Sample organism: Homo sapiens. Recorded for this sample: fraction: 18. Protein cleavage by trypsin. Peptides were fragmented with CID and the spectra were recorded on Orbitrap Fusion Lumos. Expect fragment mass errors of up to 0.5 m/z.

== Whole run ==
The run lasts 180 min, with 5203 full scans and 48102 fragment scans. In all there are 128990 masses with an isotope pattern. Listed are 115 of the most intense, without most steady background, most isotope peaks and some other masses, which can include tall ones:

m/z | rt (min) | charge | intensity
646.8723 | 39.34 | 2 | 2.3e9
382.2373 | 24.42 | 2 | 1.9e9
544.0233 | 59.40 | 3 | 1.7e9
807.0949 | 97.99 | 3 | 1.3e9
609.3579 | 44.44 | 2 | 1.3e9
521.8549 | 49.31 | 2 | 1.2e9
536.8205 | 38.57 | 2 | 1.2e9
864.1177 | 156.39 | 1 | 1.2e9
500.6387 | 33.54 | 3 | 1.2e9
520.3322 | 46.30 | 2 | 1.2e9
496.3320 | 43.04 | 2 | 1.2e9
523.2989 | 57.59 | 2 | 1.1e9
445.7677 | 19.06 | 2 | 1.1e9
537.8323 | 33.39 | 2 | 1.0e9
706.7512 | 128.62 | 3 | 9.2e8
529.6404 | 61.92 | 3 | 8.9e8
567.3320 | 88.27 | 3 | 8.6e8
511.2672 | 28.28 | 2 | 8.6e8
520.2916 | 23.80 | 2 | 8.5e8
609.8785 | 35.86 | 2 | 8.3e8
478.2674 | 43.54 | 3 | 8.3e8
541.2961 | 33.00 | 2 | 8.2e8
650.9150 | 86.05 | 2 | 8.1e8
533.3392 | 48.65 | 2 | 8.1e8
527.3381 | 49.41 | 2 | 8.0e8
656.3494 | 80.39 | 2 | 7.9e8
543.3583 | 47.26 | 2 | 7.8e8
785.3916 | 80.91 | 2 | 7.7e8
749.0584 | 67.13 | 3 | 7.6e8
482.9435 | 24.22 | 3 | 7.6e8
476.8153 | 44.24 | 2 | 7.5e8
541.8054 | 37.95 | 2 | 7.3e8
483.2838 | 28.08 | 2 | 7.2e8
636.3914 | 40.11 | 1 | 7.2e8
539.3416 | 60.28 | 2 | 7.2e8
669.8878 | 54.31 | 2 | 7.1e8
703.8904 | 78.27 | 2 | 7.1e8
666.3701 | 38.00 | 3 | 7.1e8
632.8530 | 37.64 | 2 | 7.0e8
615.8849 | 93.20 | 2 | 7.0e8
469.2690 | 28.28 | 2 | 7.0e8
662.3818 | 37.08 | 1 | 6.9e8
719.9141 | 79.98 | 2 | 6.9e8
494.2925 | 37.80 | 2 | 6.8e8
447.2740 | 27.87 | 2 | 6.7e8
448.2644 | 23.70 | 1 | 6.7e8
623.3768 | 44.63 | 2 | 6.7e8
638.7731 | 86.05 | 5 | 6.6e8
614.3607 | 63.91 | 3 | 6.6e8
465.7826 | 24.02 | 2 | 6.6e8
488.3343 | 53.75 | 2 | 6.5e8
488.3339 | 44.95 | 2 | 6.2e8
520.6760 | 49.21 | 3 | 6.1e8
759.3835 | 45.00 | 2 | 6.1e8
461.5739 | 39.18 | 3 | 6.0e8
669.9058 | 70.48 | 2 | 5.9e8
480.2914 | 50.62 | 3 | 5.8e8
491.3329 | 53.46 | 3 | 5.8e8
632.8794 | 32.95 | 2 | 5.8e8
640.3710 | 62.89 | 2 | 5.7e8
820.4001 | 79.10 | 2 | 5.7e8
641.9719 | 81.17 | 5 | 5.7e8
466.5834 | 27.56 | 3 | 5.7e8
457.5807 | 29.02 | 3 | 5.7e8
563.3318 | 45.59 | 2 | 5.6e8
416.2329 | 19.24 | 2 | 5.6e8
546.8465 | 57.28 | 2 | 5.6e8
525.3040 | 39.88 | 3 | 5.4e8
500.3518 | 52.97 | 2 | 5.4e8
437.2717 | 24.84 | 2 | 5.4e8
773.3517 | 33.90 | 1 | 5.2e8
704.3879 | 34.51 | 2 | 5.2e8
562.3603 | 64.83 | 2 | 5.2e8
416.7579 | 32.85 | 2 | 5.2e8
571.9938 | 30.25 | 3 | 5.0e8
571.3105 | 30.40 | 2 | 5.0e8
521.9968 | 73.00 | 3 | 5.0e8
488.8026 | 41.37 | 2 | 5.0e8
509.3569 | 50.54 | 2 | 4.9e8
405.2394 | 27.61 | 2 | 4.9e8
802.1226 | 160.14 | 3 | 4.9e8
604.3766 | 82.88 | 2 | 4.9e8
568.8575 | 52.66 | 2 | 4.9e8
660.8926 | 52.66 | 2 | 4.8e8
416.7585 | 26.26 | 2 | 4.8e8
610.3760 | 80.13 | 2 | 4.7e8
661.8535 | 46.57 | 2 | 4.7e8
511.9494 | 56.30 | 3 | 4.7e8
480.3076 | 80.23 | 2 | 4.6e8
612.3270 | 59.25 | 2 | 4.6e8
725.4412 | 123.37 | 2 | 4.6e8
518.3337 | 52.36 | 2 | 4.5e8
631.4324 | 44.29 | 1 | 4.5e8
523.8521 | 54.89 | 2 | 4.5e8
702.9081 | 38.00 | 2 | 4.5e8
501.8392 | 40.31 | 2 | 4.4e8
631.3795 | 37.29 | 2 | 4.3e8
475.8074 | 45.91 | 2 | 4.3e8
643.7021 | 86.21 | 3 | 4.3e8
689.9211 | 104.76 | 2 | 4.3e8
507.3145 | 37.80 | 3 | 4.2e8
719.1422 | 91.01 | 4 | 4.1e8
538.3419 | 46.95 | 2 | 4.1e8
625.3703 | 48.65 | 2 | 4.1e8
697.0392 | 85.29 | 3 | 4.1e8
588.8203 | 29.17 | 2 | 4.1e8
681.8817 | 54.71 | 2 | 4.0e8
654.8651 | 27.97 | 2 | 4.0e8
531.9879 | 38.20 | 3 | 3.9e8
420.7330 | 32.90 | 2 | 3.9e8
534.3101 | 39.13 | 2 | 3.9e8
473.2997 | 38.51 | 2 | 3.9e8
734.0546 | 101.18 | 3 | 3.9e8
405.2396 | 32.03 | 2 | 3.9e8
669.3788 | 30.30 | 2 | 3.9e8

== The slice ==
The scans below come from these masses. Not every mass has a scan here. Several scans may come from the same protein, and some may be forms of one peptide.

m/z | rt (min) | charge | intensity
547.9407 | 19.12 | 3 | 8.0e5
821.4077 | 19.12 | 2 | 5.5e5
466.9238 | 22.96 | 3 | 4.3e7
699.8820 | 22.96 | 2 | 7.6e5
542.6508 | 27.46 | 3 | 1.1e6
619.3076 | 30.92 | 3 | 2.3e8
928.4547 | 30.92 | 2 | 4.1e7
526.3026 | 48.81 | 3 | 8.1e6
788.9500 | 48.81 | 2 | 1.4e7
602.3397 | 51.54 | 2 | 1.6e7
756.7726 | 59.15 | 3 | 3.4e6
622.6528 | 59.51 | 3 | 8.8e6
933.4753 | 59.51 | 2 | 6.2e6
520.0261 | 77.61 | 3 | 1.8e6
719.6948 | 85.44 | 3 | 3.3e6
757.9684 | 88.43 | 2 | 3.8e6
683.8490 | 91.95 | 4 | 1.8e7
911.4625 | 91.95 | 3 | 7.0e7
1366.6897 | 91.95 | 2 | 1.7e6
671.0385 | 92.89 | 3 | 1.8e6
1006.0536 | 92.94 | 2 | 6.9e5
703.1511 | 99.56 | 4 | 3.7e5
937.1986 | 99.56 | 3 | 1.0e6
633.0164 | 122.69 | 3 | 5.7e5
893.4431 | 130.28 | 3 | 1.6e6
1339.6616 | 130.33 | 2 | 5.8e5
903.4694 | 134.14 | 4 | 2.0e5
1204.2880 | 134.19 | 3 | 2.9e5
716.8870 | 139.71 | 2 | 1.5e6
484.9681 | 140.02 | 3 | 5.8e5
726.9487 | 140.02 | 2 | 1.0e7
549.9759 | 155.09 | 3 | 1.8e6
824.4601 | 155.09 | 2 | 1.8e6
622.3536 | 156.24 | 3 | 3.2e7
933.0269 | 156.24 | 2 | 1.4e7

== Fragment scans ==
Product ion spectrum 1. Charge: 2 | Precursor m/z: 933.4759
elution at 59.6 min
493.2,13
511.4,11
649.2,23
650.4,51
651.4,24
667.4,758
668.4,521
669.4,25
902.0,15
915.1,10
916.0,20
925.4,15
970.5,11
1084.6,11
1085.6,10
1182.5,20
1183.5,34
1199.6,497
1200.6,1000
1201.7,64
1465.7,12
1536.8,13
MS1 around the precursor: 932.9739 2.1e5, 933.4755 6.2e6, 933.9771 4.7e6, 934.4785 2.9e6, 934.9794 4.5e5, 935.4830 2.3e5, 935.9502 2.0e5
Identified fragments:
667.4  y6
970.5  b7
1084.6  b8 +N
1199.6  b9 +D
650.4  y6-NH3
1182.5  b9-NH3
651.4  y6-NH3 M+1
Peptide call: (tmt)-TGPQNGWNDPPALNR (60%)

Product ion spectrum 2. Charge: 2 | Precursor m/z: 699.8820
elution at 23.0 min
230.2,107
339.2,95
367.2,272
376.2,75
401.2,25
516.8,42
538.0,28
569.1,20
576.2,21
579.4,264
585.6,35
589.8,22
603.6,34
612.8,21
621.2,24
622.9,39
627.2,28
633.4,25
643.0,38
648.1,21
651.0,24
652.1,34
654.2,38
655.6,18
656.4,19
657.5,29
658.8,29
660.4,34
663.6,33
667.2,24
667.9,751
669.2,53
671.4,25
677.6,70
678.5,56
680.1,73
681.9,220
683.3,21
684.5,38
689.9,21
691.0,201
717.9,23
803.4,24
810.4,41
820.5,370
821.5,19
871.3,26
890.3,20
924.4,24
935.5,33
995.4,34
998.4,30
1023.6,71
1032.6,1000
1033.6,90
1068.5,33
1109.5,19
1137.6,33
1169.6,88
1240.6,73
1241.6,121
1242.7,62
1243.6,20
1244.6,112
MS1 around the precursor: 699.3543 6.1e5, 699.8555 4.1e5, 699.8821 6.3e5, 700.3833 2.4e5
Identified fragments:
376.2  y1 +K(tmt)
660.4  y4 +ANV
820.5  y5 +C(cam)
935.5  y6 +D
1032.6  y7 +P
367.2  b1 +(tmt)-H
579.4  b3 +PD
810.4  b5 +C(cam)A
924.4  b6 +N
1023.6  b7 +V
803.4  y5-NH3
339.2  a1
691.0  prec-H2O(2+)
821.5  y5 M+1
1033.6  y7 M+1
Peptide call: (tmt)-HPDC(cam)ANVK(tmt) (99%)

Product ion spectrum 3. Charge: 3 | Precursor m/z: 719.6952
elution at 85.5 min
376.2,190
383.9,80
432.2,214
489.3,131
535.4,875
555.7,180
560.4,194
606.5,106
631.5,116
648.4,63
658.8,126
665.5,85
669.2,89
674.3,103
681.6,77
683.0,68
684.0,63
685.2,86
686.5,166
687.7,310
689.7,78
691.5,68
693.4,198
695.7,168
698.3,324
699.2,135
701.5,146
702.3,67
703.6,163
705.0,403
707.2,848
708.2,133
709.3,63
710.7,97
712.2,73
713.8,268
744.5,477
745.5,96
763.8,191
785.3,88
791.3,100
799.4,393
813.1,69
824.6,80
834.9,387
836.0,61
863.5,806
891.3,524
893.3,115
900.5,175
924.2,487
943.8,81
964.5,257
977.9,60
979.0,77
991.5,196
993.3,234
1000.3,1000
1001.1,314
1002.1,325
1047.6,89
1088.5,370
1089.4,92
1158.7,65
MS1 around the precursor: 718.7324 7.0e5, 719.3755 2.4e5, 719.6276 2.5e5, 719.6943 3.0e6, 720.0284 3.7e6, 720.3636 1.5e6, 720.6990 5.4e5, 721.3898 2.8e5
Identified fragments:
376.2  y1 +K(tmt)
560.4  y3 +AI
631.5  y4 +A
744.5  y5 +L
1047.6  y8 +TSD
674.3  y10(2+) +YD(na)
863.5  y14(2+)
432.2  b2 +(tmt)-SD
555.7  b8(2+)
606.5  b9(2+) +T
707.2  b11(2+) +SD
763.8  b12(2+) +L
799.4  b13(2+) +A
891.3  b15(2+) +AI
665.5  y10-H2O(2+)
691.5  b5-H2O
698.3  b11-H2O(2+)
489.3  y2 or b3
834.9  b14(2+) or y13(2+)
713.8  prec-H2O(3+)
745.5  y5 M+1
Peptide call: (tmt)-SDGGYTYDTSDLAAIK(tmt) plus a sodium ion in place of a proton (+21.982 Da), site not determined (90%)

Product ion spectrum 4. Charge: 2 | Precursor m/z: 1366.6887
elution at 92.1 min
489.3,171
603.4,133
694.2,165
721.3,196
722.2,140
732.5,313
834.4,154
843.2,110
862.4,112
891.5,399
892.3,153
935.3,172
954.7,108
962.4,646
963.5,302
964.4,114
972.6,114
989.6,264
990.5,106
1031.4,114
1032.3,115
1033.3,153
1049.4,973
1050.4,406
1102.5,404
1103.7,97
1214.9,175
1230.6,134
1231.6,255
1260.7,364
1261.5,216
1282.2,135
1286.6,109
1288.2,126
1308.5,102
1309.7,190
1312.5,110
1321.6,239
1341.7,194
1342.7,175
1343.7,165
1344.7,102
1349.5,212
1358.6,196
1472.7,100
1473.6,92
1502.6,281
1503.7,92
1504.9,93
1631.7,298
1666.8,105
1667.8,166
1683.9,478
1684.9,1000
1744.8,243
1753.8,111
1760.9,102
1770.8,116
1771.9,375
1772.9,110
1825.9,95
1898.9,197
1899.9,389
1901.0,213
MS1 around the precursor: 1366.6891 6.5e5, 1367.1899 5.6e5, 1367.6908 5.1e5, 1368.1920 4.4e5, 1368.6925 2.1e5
Identified fragments:
489.3  y2 +LK(tmt)
603.4  y3 +N
732.5  y4 +E
989.6  y6 +QE
1102.5  y7 +L
1230.6  y8 +Q
1472.7  y10 +LE
1683.9  y12 +PN
1770.8  y13 +S
1898.9  y15 +GA
721.3  b4
834.4  b5 +L
891.5  b6 +G
962.4  b7 +A
1049.4  b8 +S
1260.7  b10 +PN
1502.6  b12 +LE
972.6  y6-NH3
1341.7  y9-H2O
1666.8  y12-NH3
1031.4  b8-H2O
1032.3  b8-NH3
892.3  b6 M+1
963.5  b7 M+1
990.5  y6 M+1
1050.4  b8 M+1
1103.7  y7 M+1
1261.5  b10 M+1
1342.7  y9-H2O M+1
1473.6  y10 M+1
1503.7  b12 M+1
Peptide call: (tmt)-NC(cam)GC(cam)LGASPNLEQLQEENLK(tmt) (99%)

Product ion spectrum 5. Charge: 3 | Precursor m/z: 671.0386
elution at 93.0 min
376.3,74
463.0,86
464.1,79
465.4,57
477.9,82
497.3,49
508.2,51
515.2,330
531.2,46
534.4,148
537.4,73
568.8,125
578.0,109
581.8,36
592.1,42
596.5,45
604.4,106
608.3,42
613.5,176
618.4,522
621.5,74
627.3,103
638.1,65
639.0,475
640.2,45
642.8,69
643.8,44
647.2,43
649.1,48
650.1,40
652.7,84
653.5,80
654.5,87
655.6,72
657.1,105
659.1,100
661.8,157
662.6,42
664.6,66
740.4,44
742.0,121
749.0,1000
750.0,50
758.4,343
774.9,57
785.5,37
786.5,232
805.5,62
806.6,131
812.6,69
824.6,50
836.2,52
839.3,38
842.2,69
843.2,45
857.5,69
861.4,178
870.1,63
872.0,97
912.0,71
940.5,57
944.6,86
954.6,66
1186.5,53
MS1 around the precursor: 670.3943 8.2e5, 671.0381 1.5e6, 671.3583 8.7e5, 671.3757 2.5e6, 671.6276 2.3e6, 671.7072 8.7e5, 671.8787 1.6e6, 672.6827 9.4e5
Identified fragments:
515.2  y5
758.4  y7 +SR
857.5  y8 +V
944.6  y9 +S
613.5  y12(2+) +PAL
786.5  b5
954.6  b7 +PA
477.9  b7(2+)
534.4  b8(2+) +L
578.0  b9(2+) +S
627.3  b10(2+) +V
749.0  b12(2+) +SR
861.4  b14(2+) +PQ
912.0  b15(2+) +T
940.5  b16(2+) +G
497.3  y5-H2O
604.4  y12-H2O(2+)
568.8  b9-H2O(2+)
618.4  b10-H2O(2+)
Peptide call: (tmt)-AQDEIPALSVSRPQTGL (99%)

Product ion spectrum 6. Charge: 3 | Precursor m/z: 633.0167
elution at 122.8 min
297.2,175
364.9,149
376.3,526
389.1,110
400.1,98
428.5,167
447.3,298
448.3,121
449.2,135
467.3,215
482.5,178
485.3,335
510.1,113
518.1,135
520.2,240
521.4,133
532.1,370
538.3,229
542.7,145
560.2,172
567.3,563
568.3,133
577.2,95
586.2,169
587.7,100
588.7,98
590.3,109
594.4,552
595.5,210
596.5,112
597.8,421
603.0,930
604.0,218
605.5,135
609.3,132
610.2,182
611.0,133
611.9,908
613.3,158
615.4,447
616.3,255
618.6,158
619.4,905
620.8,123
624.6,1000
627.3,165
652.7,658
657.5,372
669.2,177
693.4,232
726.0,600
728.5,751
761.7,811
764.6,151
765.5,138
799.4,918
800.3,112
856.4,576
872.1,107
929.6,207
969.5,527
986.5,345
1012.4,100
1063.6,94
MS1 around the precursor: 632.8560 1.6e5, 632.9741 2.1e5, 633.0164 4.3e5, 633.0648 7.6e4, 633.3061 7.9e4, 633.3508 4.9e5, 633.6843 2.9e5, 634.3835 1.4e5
Identified fragments:
376.3  y1 +K(tmt)
447.3  y2 +A
594.4  y3 +M(ox)
693.4  y4 +V
764.6  y5 +A
482.5  b6(2+)
532.1  b7(2+) +V
567.3  b8(2+) +A
603.0  b9(2+) +A
652.7  b10(2+) +V
726.0  b11(2+) +M(ox)
761.7  b12(2+) +A
627.3  prec-H2O(3+)
448.3  y2 M+1
595.5  y3 M+1
Peptide call: (tmt)-M(ox)LLC(cam)EAVAAVM(ox)AK(tmt) (90%)

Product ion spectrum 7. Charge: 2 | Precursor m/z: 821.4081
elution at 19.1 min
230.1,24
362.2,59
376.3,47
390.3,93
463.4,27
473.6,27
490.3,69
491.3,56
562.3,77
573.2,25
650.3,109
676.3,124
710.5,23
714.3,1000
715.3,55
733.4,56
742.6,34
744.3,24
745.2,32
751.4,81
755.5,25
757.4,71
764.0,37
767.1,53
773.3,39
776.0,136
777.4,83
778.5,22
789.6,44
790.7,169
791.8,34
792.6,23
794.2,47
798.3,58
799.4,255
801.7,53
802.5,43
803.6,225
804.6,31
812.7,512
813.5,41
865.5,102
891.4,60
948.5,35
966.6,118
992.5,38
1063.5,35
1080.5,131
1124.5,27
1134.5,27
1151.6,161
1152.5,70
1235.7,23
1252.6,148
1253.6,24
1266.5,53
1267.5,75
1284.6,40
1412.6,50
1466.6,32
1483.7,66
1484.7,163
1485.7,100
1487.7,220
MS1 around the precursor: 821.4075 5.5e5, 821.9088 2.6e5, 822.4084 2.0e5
Identified fragments:
376.3  y1 +K(tmt)
490.3  y2 +N
650.3  y3 +C(cam)
751.4  y4 +T
865.5  y5 +N
966.6  y6 +T
1080.5  y7 +N
1151.6  y8 +A
1252.6  y9 +T
390.3  b1 +(tmt)-C(cam)
562.3  b3 +TA
676.3  b4 +N
777.4  b5 +T
891.4  b6 +N
992.5  b7 +T
1152.5  b8 +C(cam)
1266.5  b9 +N
733.4  y4-H2O
948.5  y6-H2O
1063.5  y7-NH3
362.2  a1
463.4  a2
1124.5  a8
812.7  prec-H2O(2+)
778.5  b5 M+1
1253.6  y9 M+1
Peptide call: (tmt)-C(cam)TANTNTC(cam)NK(tmt) (99%)

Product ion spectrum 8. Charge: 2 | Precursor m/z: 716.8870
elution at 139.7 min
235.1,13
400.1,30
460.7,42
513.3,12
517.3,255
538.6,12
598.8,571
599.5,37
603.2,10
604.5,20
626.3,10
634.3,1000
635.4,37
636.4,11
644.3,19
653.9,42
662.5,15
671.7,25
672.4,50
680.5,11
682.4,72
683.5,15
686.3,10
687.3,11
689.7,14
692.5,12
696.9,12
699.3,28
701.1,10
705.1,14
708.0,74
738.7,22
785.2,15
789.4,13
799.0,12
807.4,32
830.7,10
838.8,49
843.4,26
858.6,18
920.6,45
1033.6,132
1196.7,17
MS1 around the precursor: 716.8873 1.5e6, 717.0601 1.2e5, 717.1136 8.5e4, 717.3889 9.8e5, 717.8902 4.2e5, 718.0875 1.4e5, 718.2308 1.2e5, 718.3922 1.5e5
Identified fragments:
400.1  y3 +YAF
513.3  y4 +L
644.3  b5
807.4  b6 +Y
920.6  b7 +L
1033.6  b8 +L
1196.7  b9 +Y
843.4  y7-NH3
708.0  prec-H2O(2+)
Peptide call: (tmt)-GNTAAYLLYAF (90%)

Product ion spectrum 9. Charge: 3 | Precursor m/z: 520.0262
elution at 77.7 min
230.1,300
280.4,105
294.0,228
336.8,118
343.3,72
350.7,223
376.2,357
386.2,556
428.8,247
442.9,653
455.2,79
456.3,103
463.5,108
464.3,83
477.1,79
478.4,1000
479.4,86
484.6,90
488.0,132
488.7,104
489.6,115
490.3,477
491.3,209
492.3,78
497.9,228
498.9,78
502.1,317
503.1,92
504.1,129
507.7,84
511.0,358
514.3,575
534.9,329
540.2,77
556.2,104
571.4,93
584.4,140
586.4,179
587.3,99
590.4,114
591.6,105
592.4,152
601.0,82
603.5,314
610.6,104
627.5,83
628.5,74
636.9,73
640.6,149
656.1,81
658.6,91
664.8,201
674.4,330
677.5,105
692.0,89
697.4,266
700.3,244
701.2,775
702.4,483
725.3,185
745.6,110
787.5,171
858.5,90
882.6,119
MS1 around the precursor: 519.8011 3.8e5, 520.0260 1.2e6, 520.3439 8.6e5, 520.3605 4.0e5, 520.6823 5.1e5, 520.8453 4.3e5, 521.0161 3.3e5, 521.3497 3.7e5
Identified fragments:
376.2  y1 +K(tmt)
490.3  y2 +N
603.5  y3 +L
674.4  y4 +A
787.5  y5 +L
858.5  y6 +A
386.2  b3(2+) +(tmt)-K(tmt)IA
442.9  b4(2+) +L
478.4  b5(2+) +A
534.9  b6(2+) +L
592.4  b7(2+) +N
514.3  prec-H2O(3+)
491.3  y2 M+1
Peptide call: (tmt)-K(tmt)IALALNK(tmt) (99%)

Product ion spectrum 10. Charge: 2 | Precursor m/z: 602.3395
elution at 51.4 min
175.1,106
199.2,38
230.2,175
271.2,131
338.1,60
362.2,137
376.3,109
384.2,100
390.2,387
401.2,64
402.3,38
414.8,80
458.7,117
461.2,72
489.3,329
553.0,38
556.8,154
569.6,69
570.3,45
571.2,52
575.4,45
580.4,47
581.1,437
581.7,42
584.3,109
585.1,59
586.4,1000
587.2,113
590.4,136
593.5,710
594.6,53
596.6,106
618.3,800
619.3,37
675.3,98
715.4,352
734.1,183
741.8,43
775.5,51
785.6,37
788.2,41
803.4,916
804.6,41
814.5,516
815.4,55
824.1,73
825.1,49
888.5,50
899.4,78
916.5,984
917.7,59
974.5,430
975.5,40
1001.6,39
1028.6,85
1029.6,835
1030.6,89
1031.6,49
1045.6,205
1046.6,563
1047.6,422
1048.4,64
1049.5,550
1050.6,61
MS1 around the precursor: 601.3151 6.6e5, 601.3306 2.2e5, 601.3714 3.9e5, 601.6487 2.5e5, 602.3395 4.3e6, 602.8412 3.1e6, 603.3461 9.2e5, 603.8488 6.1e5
Identified fragments:
175.1  y1 +R
401.2  y3 +LL
586.4  y5 +GQ
715.4  y6 +E
814.5  y7 +V
390.2  b1 +(tmt)-C(cam)
489.3  b2 +V
618.3  b3 +E
675.3  b4 +G
803.4  b5 +Q
916.5  b6 +L
1029.6  b7 +L
271.2  y2-NH3
384.2  y3-NH3
899.4  b6-NH3
362.2  a1
461.2  a2
590.4  a3
775.5  a5
888.5  a6
1001.6  a7
593.5  prec-H2O(2+)
587.2  y5 M+1
619.3  b3 M+1
804.6  b5 M+1
815.4  y7 M+1
1030.6  b7 M+1
Peptide call: (tmt)-C(cam)VEGQLLR (99%)

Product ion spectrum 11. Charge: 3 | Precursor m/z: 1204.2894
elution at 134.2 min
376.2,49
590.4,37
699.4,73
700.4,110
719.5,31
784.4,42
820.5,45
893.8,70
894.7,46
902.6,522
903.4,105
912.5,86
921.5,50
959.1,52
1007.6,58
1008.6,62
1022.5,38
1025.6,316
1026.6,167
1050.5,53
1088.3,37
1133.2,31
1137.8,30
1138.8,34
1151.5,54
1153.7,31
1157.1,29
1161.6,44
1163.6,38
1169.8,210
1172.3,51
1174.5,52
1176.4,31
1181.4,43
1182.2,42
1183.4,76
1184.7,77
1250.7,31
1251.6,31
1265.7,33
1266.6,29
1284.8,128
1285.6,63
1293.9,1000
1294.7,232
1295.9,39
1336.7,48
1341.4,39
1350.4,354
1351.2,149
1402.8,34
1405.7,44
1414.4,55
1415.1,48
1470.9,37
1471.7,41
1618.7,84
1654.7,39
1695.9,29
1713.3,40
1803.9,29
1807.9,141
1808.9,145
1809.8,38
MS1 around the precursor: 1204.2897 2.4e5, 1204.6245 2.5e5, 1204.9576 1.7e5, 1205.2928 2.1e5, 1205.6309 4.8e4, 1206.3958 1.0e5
Identified fragments:
376.2  y1 +K(tmt)
590.4  y3 +DV
719.5  y4 +E
820.5  y5 +T
921.5  y6 +T
1050.5  y7 +E
1151.5  y8 +T
1265.7  y9 +N
1336.7  y10 +A
1803.9  y14
902.6  y14(2+)
959.1  y15(2+) +I
1088.3  y17(2+) +EE
1293.9  y21(2+)
1350.4  y22(2+) +L
1414.4  y23(2+) +Q
1470.9  y24(2+) +L
784.4  b7
912.5  b8 +Q
1025.6  b9 +L
1250.7  b11 +PQ
1807.9  b16
1618.7  b29(2+)
1284.8  y21-H2O(2+)
1007.6  b9-H2O
1026.6  b9 M+1
1266.6  y9 M+1
1808.9  b16 M+1
Peptide call: STLQQLLQLPQGEEEIPEQIANTETTEDVK(tmt) (99%)

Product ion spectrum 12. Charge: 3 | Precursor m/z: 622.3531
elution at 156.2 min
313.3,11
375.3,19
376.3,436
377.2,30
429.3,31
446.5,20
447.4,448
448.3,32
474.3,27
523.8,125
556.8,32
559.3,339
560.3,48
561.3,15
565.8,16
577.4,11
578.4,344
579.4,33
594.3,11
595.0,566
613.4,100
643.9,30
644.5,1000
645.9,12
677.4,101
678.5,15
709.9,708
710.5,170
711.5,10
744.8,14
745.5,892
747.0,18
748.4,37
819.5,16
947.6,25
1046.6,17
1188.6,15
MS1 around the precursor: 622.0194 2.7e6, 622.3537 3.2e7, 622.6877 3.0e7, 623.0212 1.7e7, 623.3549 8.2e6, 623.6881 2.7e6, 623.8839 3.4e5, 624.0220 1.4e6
Compared with scan 6, this peptide measures about 31.99 Da lighter. Recurring here: scan 6's y1 and y2. Shifted by that mass, divided by the ion's charge: that scan's b11(2+) to 709.9, b12(2+) to 745.5.
Identified fragments:
376.3  y1 +K(tmt)
447.4  y2 +A
578.4  y3 +M
677.4  y4 +V
748.4  y5 +A
819.5  y6 +A
474.3  b2 +(tmt)-ML
947.6  b6
1046.6  b7 +V
523.8  b7(2+)
1188.6  b9 +AA
595.0  b9(2+)
644.5  b10(2+) +V
709.9  b11(2+) +M
745.5  b12(2+) +A
429.3  y2-H2O
559.3  a3 or b8(2+)
377.2  y1 M+1
448.3  y2 M+1
579.4  y3 M+1
678.5  y4 M+1
Peptide call: (tmt)-MLLC(cam)EAVAAVMAK(tmt) (99%)

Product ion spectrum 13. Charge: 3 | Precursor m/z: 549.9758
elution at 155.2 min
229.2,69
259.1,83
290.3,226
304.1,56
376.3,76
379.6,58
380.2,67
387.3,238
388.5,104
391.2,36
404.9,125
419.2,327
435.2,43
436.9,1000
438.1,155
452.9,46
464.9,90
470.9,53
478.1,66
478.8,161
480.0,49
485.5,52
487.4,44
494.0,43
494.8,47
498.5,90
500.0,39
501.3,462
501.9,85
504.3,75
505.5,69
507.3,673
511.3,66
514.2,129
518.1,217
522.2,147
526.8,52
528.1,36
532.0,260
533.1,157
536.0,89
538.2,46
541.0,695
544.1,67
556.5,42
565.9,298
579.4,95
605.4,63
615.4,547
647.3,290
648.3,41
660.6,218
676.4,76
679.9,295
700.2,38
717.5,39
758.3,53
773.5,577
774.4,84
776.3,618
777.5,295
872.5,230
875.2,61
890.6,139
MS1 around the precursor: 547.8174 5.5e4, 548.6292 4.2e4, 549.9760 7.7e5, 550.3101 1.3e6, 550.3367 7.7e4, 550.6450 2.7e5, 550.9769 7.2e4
Identified fragments:
290.3  y2 +DR
419.2  y3 +E
518.1  y4 +V
647.3  y5 +E
776.3  y6 +E
494.8  y8(2+) +LV
660.6  y11(2+) +FLA
773.5  b5
387.3  b5(2+)
872.5  b6 +V
436.9  b6(2+)
565.9  b8(2+) +EE
615.4  b9(2+) +V
679.9  b10(2+) +E
758.3  y6-H2O
501.3  b7(2+) or y4-NH3
648.3  y5 M+1
774.4  b5 M+1
777.5  y6 M+1
Peptide call: (tmt)-VFLALVEEVEDR (99%)

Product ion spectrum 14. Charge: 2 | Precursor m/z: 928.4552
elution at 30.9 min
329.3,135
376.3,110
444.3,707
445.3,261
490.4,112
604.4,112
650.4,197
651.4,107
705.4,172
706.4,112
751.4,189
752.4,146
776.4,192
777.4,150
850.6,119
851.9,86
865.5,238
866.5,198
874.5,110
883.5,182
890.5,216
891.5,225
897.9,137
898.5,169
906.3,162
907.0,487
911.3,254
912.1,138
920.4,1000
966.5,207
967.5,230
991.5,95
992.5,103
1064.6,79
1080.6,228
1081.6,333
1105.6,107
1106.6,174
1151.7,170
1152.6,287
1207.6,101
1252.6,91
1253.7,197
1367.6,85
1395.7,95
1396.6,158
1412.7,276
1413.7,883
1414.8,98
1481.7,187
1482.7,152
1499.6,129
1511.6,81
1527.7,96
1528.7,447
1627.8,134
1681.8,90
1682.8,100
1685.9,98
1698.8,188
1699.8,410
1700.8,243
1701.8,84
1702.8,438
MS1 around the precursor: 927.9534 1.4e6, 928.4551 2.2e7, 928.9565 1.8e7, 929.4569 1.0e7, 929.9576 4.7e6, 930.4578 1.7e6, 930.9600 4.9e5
Compared with scan 7, this peptide measures about 214.09 Da heavier. Recurring here: that scan's y2, y3, y4, y5, y6, y7, y8 and y9. Shifted by that mass: that scan's b1 to 604.4 (b3 here), b3 to 776.4 (b5 here), b4 to 890.5 (b6 here), b5 to 991.5 (b7 here), b6 to 1105.6 (b8 here).
Identified fragments:
376.3  y1 +K(tmt)
490.4  y2 +N
650.4  y3 +C(cam)
751.4  y4 +T
865.5  y5 +N
966.5  y6 +T
1080.6  y7 +N
1151.7  y8 +A
1252.6  y9 +T
1412.7  y10 +C(cam)
1527.7  y11 +D
329.3  b1 +(tmt)-V
444.3  b2 +D
604.4  b3 +C(cam)
705.4  b4 +T
776.4  b5 +A
890.5  b6 +N
991.5  b7 +T
1105.6  b8 +N
1395.7  y10-NH3
920.4  prec-NH3(2+)
445.3  b2 M+1
651.4  y3 M+1
Peptide call: (tmt)-VDC(cam)TANTNTC(cam)NK(tmt) (99%)

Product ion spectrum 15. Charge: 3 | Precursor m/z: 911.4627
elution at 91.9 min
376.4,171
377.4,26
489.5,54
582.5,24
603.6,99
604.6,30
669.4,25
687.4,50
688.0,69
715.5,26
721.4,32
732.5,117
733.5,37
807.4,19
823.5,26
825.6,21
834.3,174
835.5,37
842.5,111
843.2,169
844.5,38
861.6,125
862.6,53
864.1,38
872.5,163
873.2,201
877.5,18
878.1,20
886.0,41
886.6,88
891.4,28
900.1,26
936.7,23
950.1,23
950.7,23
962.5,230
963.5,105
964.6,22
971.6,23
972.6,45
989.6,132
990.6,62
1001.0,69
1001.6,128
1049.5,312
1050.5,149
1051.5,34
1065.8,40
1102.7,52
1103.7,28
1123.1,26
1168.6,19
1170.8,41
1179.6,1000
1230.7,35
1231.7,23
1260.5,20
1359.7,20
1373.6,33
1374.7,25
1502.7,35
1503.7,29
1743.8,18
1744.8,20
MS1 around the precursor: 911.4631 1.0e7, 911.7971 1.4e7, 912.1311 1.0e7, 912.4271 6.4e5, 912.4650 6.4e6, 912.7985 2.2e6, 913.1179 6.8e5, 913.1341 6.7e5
Same neutral mass as scan 4, in a different charge state and at about the same time. The peaks in common include scan 4's b8, b12, y2, y3, y4, y6, y7 and y8.
Identified fragments:
376.4  y1 +K(tmt)
489.5  y2 +L
603.6  y3 +N
732.5  y4 +E
861.6  y5 +E
989.6  y6 +Q
1102.7  y7 +L
1230.7  y8 +Q
1359.7  y9 +E
842.5  y12(2+) +PNL
886.0  y13(2+) +S
950.1  y15(2+) +GA
721.4  b4
891.4  b6 +LG
962.5  b7 +A
1049.5  b8 +S
1373.6  b11 +PNL
687.4  b11(2+)
1502.7  b12 +E
1743.8  b14 +QL
872.5  b14(2+)
936.7  b15(2+) +Q
1001.0  b16(2+) +E
715.5  y4-NH3
844.5  y5-NH3
971.6  y6-H2O
972.6  y6-NH3
377.4  y1 M+1
604.6  y3 M+1
733.5  y4 M+1
862.6  y5 M+1
963.5  b7 M+1
990.6  y6 M+1
1050.5  b8 M+1
1103.7  y7 M+1
1231.7  y8 M+1
1374.7  b11 M+1
1503.7  b12 M+1
1744.8  b14 M+1
Peptide call: (tmt)-NC(cam)GC(cam)LGASPNLEQLQEENLK(tmt) (99%)

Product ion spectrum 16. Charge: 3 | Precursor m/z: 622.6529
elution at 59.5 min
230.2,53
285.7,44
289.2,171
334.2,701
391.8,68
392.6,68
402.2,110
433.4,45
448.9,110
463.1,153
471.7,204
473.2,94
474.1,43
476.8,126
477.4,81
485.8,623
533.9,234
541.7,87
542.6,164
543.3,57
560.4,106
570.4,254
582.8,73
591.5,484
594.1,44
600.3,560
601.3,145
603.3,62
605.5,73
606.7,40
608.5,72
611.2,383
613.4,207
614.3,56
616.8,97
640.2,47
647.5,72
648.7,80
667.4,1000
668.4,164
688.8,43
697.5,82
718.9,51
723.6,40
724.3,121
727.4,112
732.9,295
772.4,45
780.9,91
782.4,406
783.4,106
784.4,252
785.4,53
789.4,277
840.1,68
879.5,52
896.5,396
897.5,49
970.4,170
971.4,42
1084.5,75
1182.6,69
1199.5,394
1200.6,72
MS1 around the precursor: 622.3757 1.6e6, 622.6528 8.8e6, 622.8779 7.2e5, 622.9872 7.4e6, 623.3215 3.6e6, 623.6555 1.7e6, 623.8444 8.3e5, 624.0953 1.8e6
Identified fragments:
289.2  y2 +NR
402.2  y3 +L
473.2  y4 +A
570.4  y5 +P
285.7  y5(2+)
667.4  y6 +P
334.2  y6(2+)
782.4  y7 +D
391.8  y7(2+)
896.5  y8 +N
448.9  y8(2+)
541.7  y9(2+) +W
613.4  b4
727.4  b5 +N
784.4  b6 +G
970.4  b7 +W
485.8  b7(2+)
1084.5  b8 +N
542.6  b8(2+)
1199.5  b9 +D
600.3  b9(2+)
697.5  b11(2+) +PP
732.9  b12(2+) +A
789.4  b13(2+) +L
476.8  b7-H2O(2+)
533.9  b8-H2O(2+)
1182.6  b9-NH3
591.5  b9-H2O(2+)
724.3  b12-H2O(2+) or b12-NH3(2+)
616.8  prec-H2O(3+)
614.3  b4 M+1
668.4  y6 M+1
783.4  y7 M+1
785.4  b6 M+1
897.5  y8 M+1
971.4  b7 M+1
1200.6  b9 M+1
Peptide call: (tmt)-TGPQNGWNDPPALNR (99%)

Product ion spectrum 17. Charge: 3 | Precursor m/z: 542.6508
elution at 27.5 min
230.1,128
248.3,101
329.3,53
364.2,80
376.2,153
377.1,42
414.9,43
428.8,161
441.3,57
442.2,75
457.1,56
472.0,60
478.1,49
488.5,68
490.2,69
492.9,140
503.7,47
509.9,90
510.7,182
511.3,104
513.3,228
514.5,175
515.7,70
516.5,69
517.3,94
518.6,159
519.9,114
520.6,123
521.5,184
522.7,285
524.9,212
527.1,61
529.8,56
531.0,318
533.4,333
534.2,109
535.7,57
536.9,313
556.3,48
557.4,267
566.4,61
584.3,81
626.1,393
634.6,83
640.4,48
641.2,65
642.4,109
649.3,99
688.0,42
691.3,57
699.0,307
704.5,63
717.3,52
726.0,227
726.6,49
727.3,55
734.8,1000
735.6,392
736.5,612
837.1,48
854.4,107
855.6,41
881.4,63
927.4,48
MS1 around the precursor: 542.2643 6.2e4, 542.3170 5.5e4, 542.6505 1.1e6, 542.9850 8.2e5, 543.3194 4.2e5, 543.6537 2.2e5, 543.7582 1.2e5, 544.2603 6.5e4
Identified fragments:
376.2  y1 +K(tmt)
513.3  y2 +H
642.4  y3 +E
649.3  y8(2+)
329.3  b1 +(tmt)-V
442.2  b2 +L
727.3  b4 +RE
364.2  b4(2+)
428.8  b5(2+) +E
492.9  b6(2+) +Q
557.4  b7(2+) +E
626.1  b8(2+) +H
536.9  prec-H2O(3+)
377.1  y1 M+1
Peptide call: (tmt)-VLREEQEHK(tmt) (99%)

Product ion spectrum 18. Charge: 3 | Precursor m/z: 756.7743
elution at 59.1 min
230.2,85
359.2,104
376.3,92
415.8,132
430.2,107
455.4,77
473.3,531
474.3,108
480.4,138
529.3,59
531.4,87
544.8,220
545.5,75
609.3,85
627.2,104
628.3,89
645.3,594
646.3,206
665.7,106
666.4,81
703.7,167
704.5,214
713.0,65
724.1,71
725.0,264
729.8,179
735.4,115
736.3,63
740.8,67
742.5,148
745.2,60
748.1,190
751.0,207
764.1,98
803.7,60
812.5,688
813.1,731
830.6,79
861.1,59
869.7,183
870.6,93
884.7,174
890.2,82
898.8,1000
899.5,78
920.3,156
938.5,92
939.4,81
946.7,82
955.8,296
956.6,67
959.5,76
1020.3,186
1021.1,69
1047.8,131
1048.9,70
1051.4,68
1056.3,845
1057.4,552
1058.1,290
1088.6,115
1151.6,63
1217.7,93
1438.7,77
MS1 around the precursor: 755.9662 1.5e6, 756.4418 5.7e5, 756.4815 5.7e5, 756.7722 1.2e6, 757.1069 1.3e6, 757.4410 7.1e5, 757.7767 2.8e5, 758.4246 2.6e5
Identified fragments:
376.3  y1 +K(tmt)
473.3  y2 +P
830.6  y3 +K(tmt)
415.8  y3(2+)
959.5  y4 +E
480.4  y4(2+)
1088.6  y5 +E
544.8  y5(2+)
1217.7  y6 +Q(deam)
609.3  y6(2+)
666.4  y7(2+) +I
764.1  y9(2+) +PV
869.7  y11(2+) +NP
920.3  y12(2+) +T
955.8  y13(2+) +A
359.2  b1 +(tmt)-E
430.2  b2 +A
531.4  b3 +T
645.3  b4 +N
742.5  b5 +P
938.5  b7 +PV
1051.4  b8 +I
1438.7  b11 +Q(deam)EE
898.8  b12(2+) +K(tmt)
455.4  y2-H2O
627.2  b4-H2O
812.5  y10(2+) or y3-H2O
751.0  prec-H2O(3+)
474.3  y2 M+1
646.3  b4 M+1
Peptide call: (tmt)-EATNPPVIQ(deam)EEK(tmt)PK(tmt) (99%)

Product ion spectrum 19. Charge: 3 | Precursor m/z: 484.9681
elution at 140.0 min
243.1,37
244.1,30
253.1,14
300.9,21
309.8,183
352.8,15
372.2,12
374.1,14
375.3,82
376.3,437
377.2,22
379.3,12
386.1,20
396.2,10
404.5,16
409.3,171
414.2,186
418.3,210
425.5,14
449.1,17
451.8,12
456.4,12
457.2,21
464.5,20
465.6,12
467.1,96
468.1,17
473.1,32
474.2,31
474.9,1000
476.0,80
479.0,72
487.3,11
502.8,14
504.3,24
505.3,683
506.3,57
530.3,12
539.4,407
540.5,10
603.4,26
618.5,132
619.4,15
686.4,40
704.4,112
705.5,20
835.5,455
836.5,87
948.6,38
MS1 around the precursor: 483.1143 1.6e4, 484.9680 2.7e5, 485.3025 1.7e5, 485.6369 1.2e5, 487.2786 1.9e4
Identified fragments:
376.3  y1 +K(tmt)
505.3  y2 +E
618.5  y3 +L
309.8  y3(2+)
375.3  y4(2+) +M
603.4  b3 +(tmt)-LLF
704.4  b4 +T
835.5  b5 +M
418.3  b5(2+)
948.6  b6 +L
474.9  b6(2+)
539.4  b7(2+) +E
686.4  b4-H2O
409.3  b5-H2O(2+)
479.0  prec-H2O(3+)
377.2  y1 M+1
506.3  y2 M+1
619.4  y3 M+1
705.5  b4 M+1
836.5  b5 M+1
Peptide call: (tmt)-LLFTMLEK(tmt) (99%)

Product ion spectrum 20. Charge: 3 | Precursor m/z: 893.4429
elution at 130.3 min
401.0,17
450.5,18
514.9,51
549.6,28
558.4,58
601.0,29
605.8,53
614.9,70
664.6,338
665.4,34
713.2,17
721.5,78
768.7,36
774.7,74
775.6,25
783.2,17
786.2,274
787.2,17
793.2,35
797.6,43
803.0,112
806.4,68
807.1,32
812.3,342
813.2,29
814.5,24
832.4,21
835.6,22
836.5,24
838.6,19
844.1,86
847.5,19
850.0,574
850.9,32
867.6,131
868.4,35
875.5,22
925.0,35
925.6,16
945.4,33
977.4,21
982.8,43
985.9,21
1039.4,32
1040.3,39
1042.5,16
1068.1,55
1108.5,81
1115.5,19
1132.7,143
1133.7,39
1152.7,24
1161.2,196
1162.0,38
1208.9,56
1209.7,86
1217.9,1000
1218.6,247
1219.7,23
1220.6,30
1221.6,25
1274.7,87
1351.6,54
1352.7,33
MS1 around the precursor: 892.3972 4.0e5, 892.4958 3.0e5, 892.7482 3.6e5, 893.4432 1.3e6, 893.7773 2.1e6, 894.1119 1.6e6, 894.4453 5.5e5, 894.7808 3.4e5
Identified fragments:
945.4  y9
1108.5  y10 +Y
1351.6  y12 +NE
514.9  b7(2+)
1115.5  b8 +S
558.4  b8(2+)
614.9  b9(2+) +L
664.6  b10(2+) +V
721.5  b11(2+) +N
786.2  b12(2+) +E
867.6  b13(2+) +Y
925.0  b14(2+) +D
1068.1  b17(2+) +DNG
1132.7  b18(2+) +E
1161.2  b19(2+) +G
1217.9  b20(2+) +I
812.3  y8-H2O or b20(3+)
1352.7  y12 M+1
Peptide call: (tmt)-FAHTNVESLVNEYDDNGEGIIL (99%)

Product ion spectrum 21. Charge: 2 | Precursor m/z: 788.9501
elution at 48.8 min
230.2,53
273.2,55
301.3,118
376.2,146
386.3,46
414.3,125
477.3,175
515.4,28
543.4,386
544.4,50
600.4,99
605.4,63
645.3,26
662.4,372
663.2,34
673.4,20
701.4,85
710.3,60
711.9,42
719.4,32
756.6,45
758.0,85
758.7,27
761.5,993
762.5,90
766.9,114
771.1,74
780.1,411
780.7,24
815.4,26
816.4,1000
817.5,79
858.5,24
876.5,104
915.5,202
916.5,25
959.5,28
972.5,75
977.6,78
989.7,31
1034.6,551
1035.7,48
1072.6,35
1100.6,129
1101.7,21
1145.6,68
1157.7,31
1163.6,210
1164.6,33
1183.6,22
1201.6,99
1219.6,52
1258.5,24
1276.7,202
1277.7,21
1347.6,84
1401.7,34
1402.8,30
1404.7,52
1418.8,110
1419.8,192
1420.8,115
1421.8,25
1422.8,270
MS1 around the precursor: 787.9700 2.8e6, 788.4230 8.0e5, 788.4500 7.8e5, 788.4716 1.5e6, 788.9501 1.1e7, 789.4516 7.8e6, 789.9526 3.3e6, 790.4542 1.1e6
Identified fragments:
376.2  y1 +K(tmt)
477.3  y2 +T
605.4  y3 +Q
662.4  y4 +G
761.5  y5 +V
876.5  y6 +D
977.6  y7 +T
1034.6  y8 +G
1163.6  y9 +E
1276.7  y10 +L
301.3  b1 +(tmt)-A
414.3  b2 +L
543.4  b3 +E
600.4  b4 +G
701.4  b5 +T
816.4  b6 +D
915.5  b7 +V
972.5  b8 +G
1100.6  b9 +Q
1201.6  b10 +T
645.3  y4-NH3
858.5  y6-H2O
959.5  y7-H2O
1145.6  y9-H2O
1183.6  b10-H2O
273.2  a1
386.3  a2
515.4  a3
673.4  a5
1072.6  a9
780.1  prec-H2O(2+)
544.4  b3 M+1
663.2  y4 M+1
762.5  y5 M+1
817.5  b6 M+1
916.5  b7 M+1
1035.7  y8 M+1
1101.7  b9 M+1
1164.6  y9 M+1
1277.7  y10 M+1
Peptide call: (tmt)-ALEGTDVGQTK(tmt) (99%)

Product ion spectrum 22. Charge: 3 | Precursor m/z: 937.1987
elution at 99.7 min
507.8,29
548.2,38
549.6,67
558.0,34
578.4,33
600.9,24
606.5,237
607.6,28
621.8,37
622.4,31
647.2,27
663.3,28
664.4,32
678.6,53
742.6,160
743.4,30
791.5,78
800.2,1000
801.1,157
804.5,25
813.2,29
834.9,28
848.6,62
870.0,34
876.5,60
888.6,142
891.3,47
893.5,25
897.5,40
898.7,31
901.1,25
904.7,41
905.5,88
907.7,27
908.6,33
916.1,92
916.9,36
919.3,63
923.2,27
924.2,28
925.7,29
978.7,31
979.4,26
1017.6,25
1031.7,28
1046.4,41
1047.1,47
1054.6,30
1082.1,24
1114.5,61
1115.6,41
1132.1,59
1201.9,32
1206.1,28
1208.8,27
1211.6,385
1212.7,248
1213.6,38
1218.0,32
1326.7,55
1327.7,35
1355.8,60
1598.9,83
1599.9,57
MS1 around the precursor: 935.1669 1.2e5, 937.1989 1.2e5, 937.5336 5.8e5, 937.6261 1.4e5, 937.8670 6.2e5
Identified fragments:
548.2  y5
647.2  y6 +V
1017.6  y10
1114.5  y11 +P
1211.6  y12 +P
606.5  y12(2+)
1326.7  y13 +D
578.4  b7(2+)
1355.8  b9 +SL
742.6  b10(2+) +Q
1598.9  b11 +D
800.2  b11(2+)
848.6  b12(2+) +P
1082.1  b17(2+)
1115.6  y11 M+1
1212.7  y12 M+1
1327.7  y13 M+1
1599.9  b11 M+1
Peptide call: (tmt)-K(tmt)ILEVGGSLQDPPGELAVTANSR (99%)

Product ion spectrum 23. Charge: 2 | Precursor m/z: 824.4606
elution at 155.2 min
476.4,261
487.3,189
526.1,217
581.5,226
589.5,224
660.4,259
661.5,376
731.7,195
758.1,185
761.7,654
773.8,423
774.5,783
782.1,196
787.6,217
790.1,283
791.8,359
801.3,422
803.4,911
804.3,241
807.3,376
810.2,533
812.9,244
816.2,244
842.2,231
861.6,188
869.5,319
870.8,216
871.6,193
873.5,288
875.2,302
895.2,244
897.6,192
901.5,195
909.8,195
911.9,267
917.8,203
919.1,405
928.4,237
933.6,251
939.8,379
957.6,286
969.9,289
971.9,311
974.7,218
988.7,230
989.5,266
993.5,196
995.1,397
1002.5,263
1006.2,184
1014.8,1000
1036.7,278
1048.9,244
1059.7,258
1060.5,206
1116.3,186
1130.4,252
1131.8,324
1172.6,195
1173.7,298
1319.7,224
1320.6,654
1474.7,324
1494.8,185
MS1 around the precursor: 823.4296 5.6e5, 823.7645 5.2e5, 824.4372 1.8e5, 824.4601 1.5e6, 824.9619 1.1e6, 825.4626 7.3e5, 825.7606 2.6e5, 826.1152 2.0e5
Identified fragments:
875.2  y7
988.7  y8 +L
1059.7  y9 +A
1172.6  y10 +L
1319.7  y11 +F
476.4  b2 +(tmt)-VF
589.5  b3 +L
660.4  b4 +A
1060.5  y9 M+1
Peptide call: (tmt)-VFLALVEEVEDR (90%)

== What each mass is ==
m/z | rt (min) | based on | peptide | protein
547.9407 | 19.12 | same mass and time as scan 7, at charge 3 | (tmt)-C(cam)TANTNTC(cam)NK(tmt) | PDIA3
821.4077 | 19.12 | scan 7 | (tmt)-C(cam)TANTNTC(cam)NK(tmt) | PDIA3
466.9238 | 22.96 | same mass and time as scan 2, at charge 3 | (tmt)-HPDC(cam)ANVK(tmt) | TRIP12
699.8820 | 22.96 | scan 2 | (tmt)-HPDC(cam)ANVK(tmt) | TRIP12
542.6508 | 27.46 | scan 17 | (tmt)-VLREEQEHK(tmt) | NCAPD2
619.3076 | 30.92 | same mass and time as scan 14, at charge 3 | (tmt)-VDC(cam)TANTNTC(cam)NK(tmt) | PDIA3
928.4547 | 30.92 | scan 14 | (tmt)-VDC(cam)TANTNTC(cam)NK(tmt) | PDIA3
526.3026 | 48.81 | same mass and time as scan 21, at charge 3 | (tmt)-ALEGTDVGQTK(tmt) | UNC45A
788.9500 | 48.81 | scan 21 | (tmt)-ALEGTDVGQTK(tmt) | UNC45A
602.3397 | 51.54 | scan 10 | (tmt)-C(cam)VEGQLLR | PUS7
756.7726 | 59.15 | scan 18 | (tmt)-EATNPPVIQ(deam)EEK(tmt)PK(tmt) | PDIA3
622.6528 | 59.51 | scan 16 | (tmt)-TGPQNGWNDPPALNR | SEC31A
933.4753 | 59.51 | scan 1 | (tmt)-TGPQNGWNDPPALNR (uncertain) | SEC31A, if the peptide is right
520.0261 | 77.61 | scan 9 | (tmt)-K(tmt)IALALNK(tmt) | SEC31A
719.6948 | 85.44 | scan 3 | (tmt)-SDGGYTYDTSDLAAIK(tmt) + a sodium ion in place of a proton (+21.982 Da) (site open) | RARS1
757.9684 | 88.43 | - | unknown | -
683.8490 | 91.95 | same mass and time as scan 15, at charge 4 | (tmt)-NC(cam)GC(cam)LGASPNLEQLQEENLK(tmt) | RARS1
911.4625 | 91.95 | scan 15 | (tmt)-NC(cam)GC(cam)LGASPNLEQLQEENLK(tmt) | RARS1
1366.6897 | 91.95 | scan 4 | (tmt)-NC(cam)GC(cam)LGASPNLEQLQEENLK(tmt) | RARS1
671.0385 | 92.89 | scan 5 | (tmt)-AQDEIPALSVSRPQTGL | PSMC4
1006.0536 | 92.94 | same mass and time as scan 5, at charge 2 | (tmt)-AQDEIPALSVSRPQTGL | PSMC4
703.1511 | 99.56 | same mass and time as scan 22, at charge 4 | (tmt)-K(tmt)ILEVGGSLQDPPGELAVTANSR | UNC45A
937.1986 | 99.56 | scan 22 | (tmt)-K(tmt)ILEVGGSLQDPPGELAVTANSR | UNC45A
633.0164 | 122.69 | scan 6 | (tmt)-M(ox)LLC(cam)EAVAAVM(ox)AK(tmt) | RARS1
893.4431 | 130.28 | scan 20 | (tmt)-FAHTNVESLVNEYDDNGEGIIL | PDIA3
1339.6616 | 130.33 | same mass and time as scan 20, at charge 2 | (tmt)-FAHTNVESLVNEYDDNGEGIIL | PDIA3
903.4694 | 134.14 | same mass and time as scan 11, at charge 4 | STLQQLLQLPQGEEEIPEQIANTETTEDVK(tmt) | NCAPD2
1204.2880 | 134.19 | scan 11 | STLQQLLQLPQGEEEIPEQIANTETTEDVK(tmt) | NCAPD2
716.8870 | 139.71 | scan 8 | (tmt)-GNTAAYLLYAF | RARS1
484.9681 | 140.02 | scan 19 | (tmt)-LLFTMLEK(tmt) | NCAPD2
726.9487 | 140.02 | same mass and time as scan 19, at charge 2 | (tmt)-LLFTMLEK(tmt) | NCAPD2
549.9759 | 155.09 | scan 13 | (tmt)-VFLALVEEVEDR | UNC45A
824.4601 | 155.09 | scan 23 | (tmt)-VFLALVEEVEDR | UNC45A
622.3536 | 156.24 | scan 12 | (tmt)-MLLC(cam)EAVAAVMAK(tmt) | RARS1
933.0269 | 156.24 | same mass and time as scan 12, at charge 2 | (tmt)-MLLC(cam)EAVAAVMAK(tmt) | RARS1

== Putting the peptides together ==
- Scans 3, 4, 6, 8, 12 and 15: 4 peptides of Arginine--tRNA ligase, cytoplasmic (RARS1, P54136). These scans cover residues 31-50, 378-393, 528-538 and 635-647 of its 660 residues.
- Scans 7, 14, 18 and 20: 4 peptides of Protein disulfide-isomerase A3 (PDIA3, P30101). These scans cover residues 83-94, 184-205 and 483-496 of its 505 residues.
- Scans 9 and 16: 2 peptides of Protein transport protein Sec31A (SEC31A, O94979). These scans cover residues 503-510 and 989-1003 of its 1220 residues. Scan 1 may belong here too.
- Scans 11, 17 and 19: 3 peptides of Condensin complex subunit 1 (NCAPD2, Q15021). These scans cover residues 488-517, 954-962 and 1058-1065 of its 1401 residues.
- Scans 13, 21, 22 and 23: 3 peptides of Protein unc-45 homolog A (UNC45A, Q9H3U1). These scans cover residues 346-368, 670-681 and 697-707 of its 944 residues.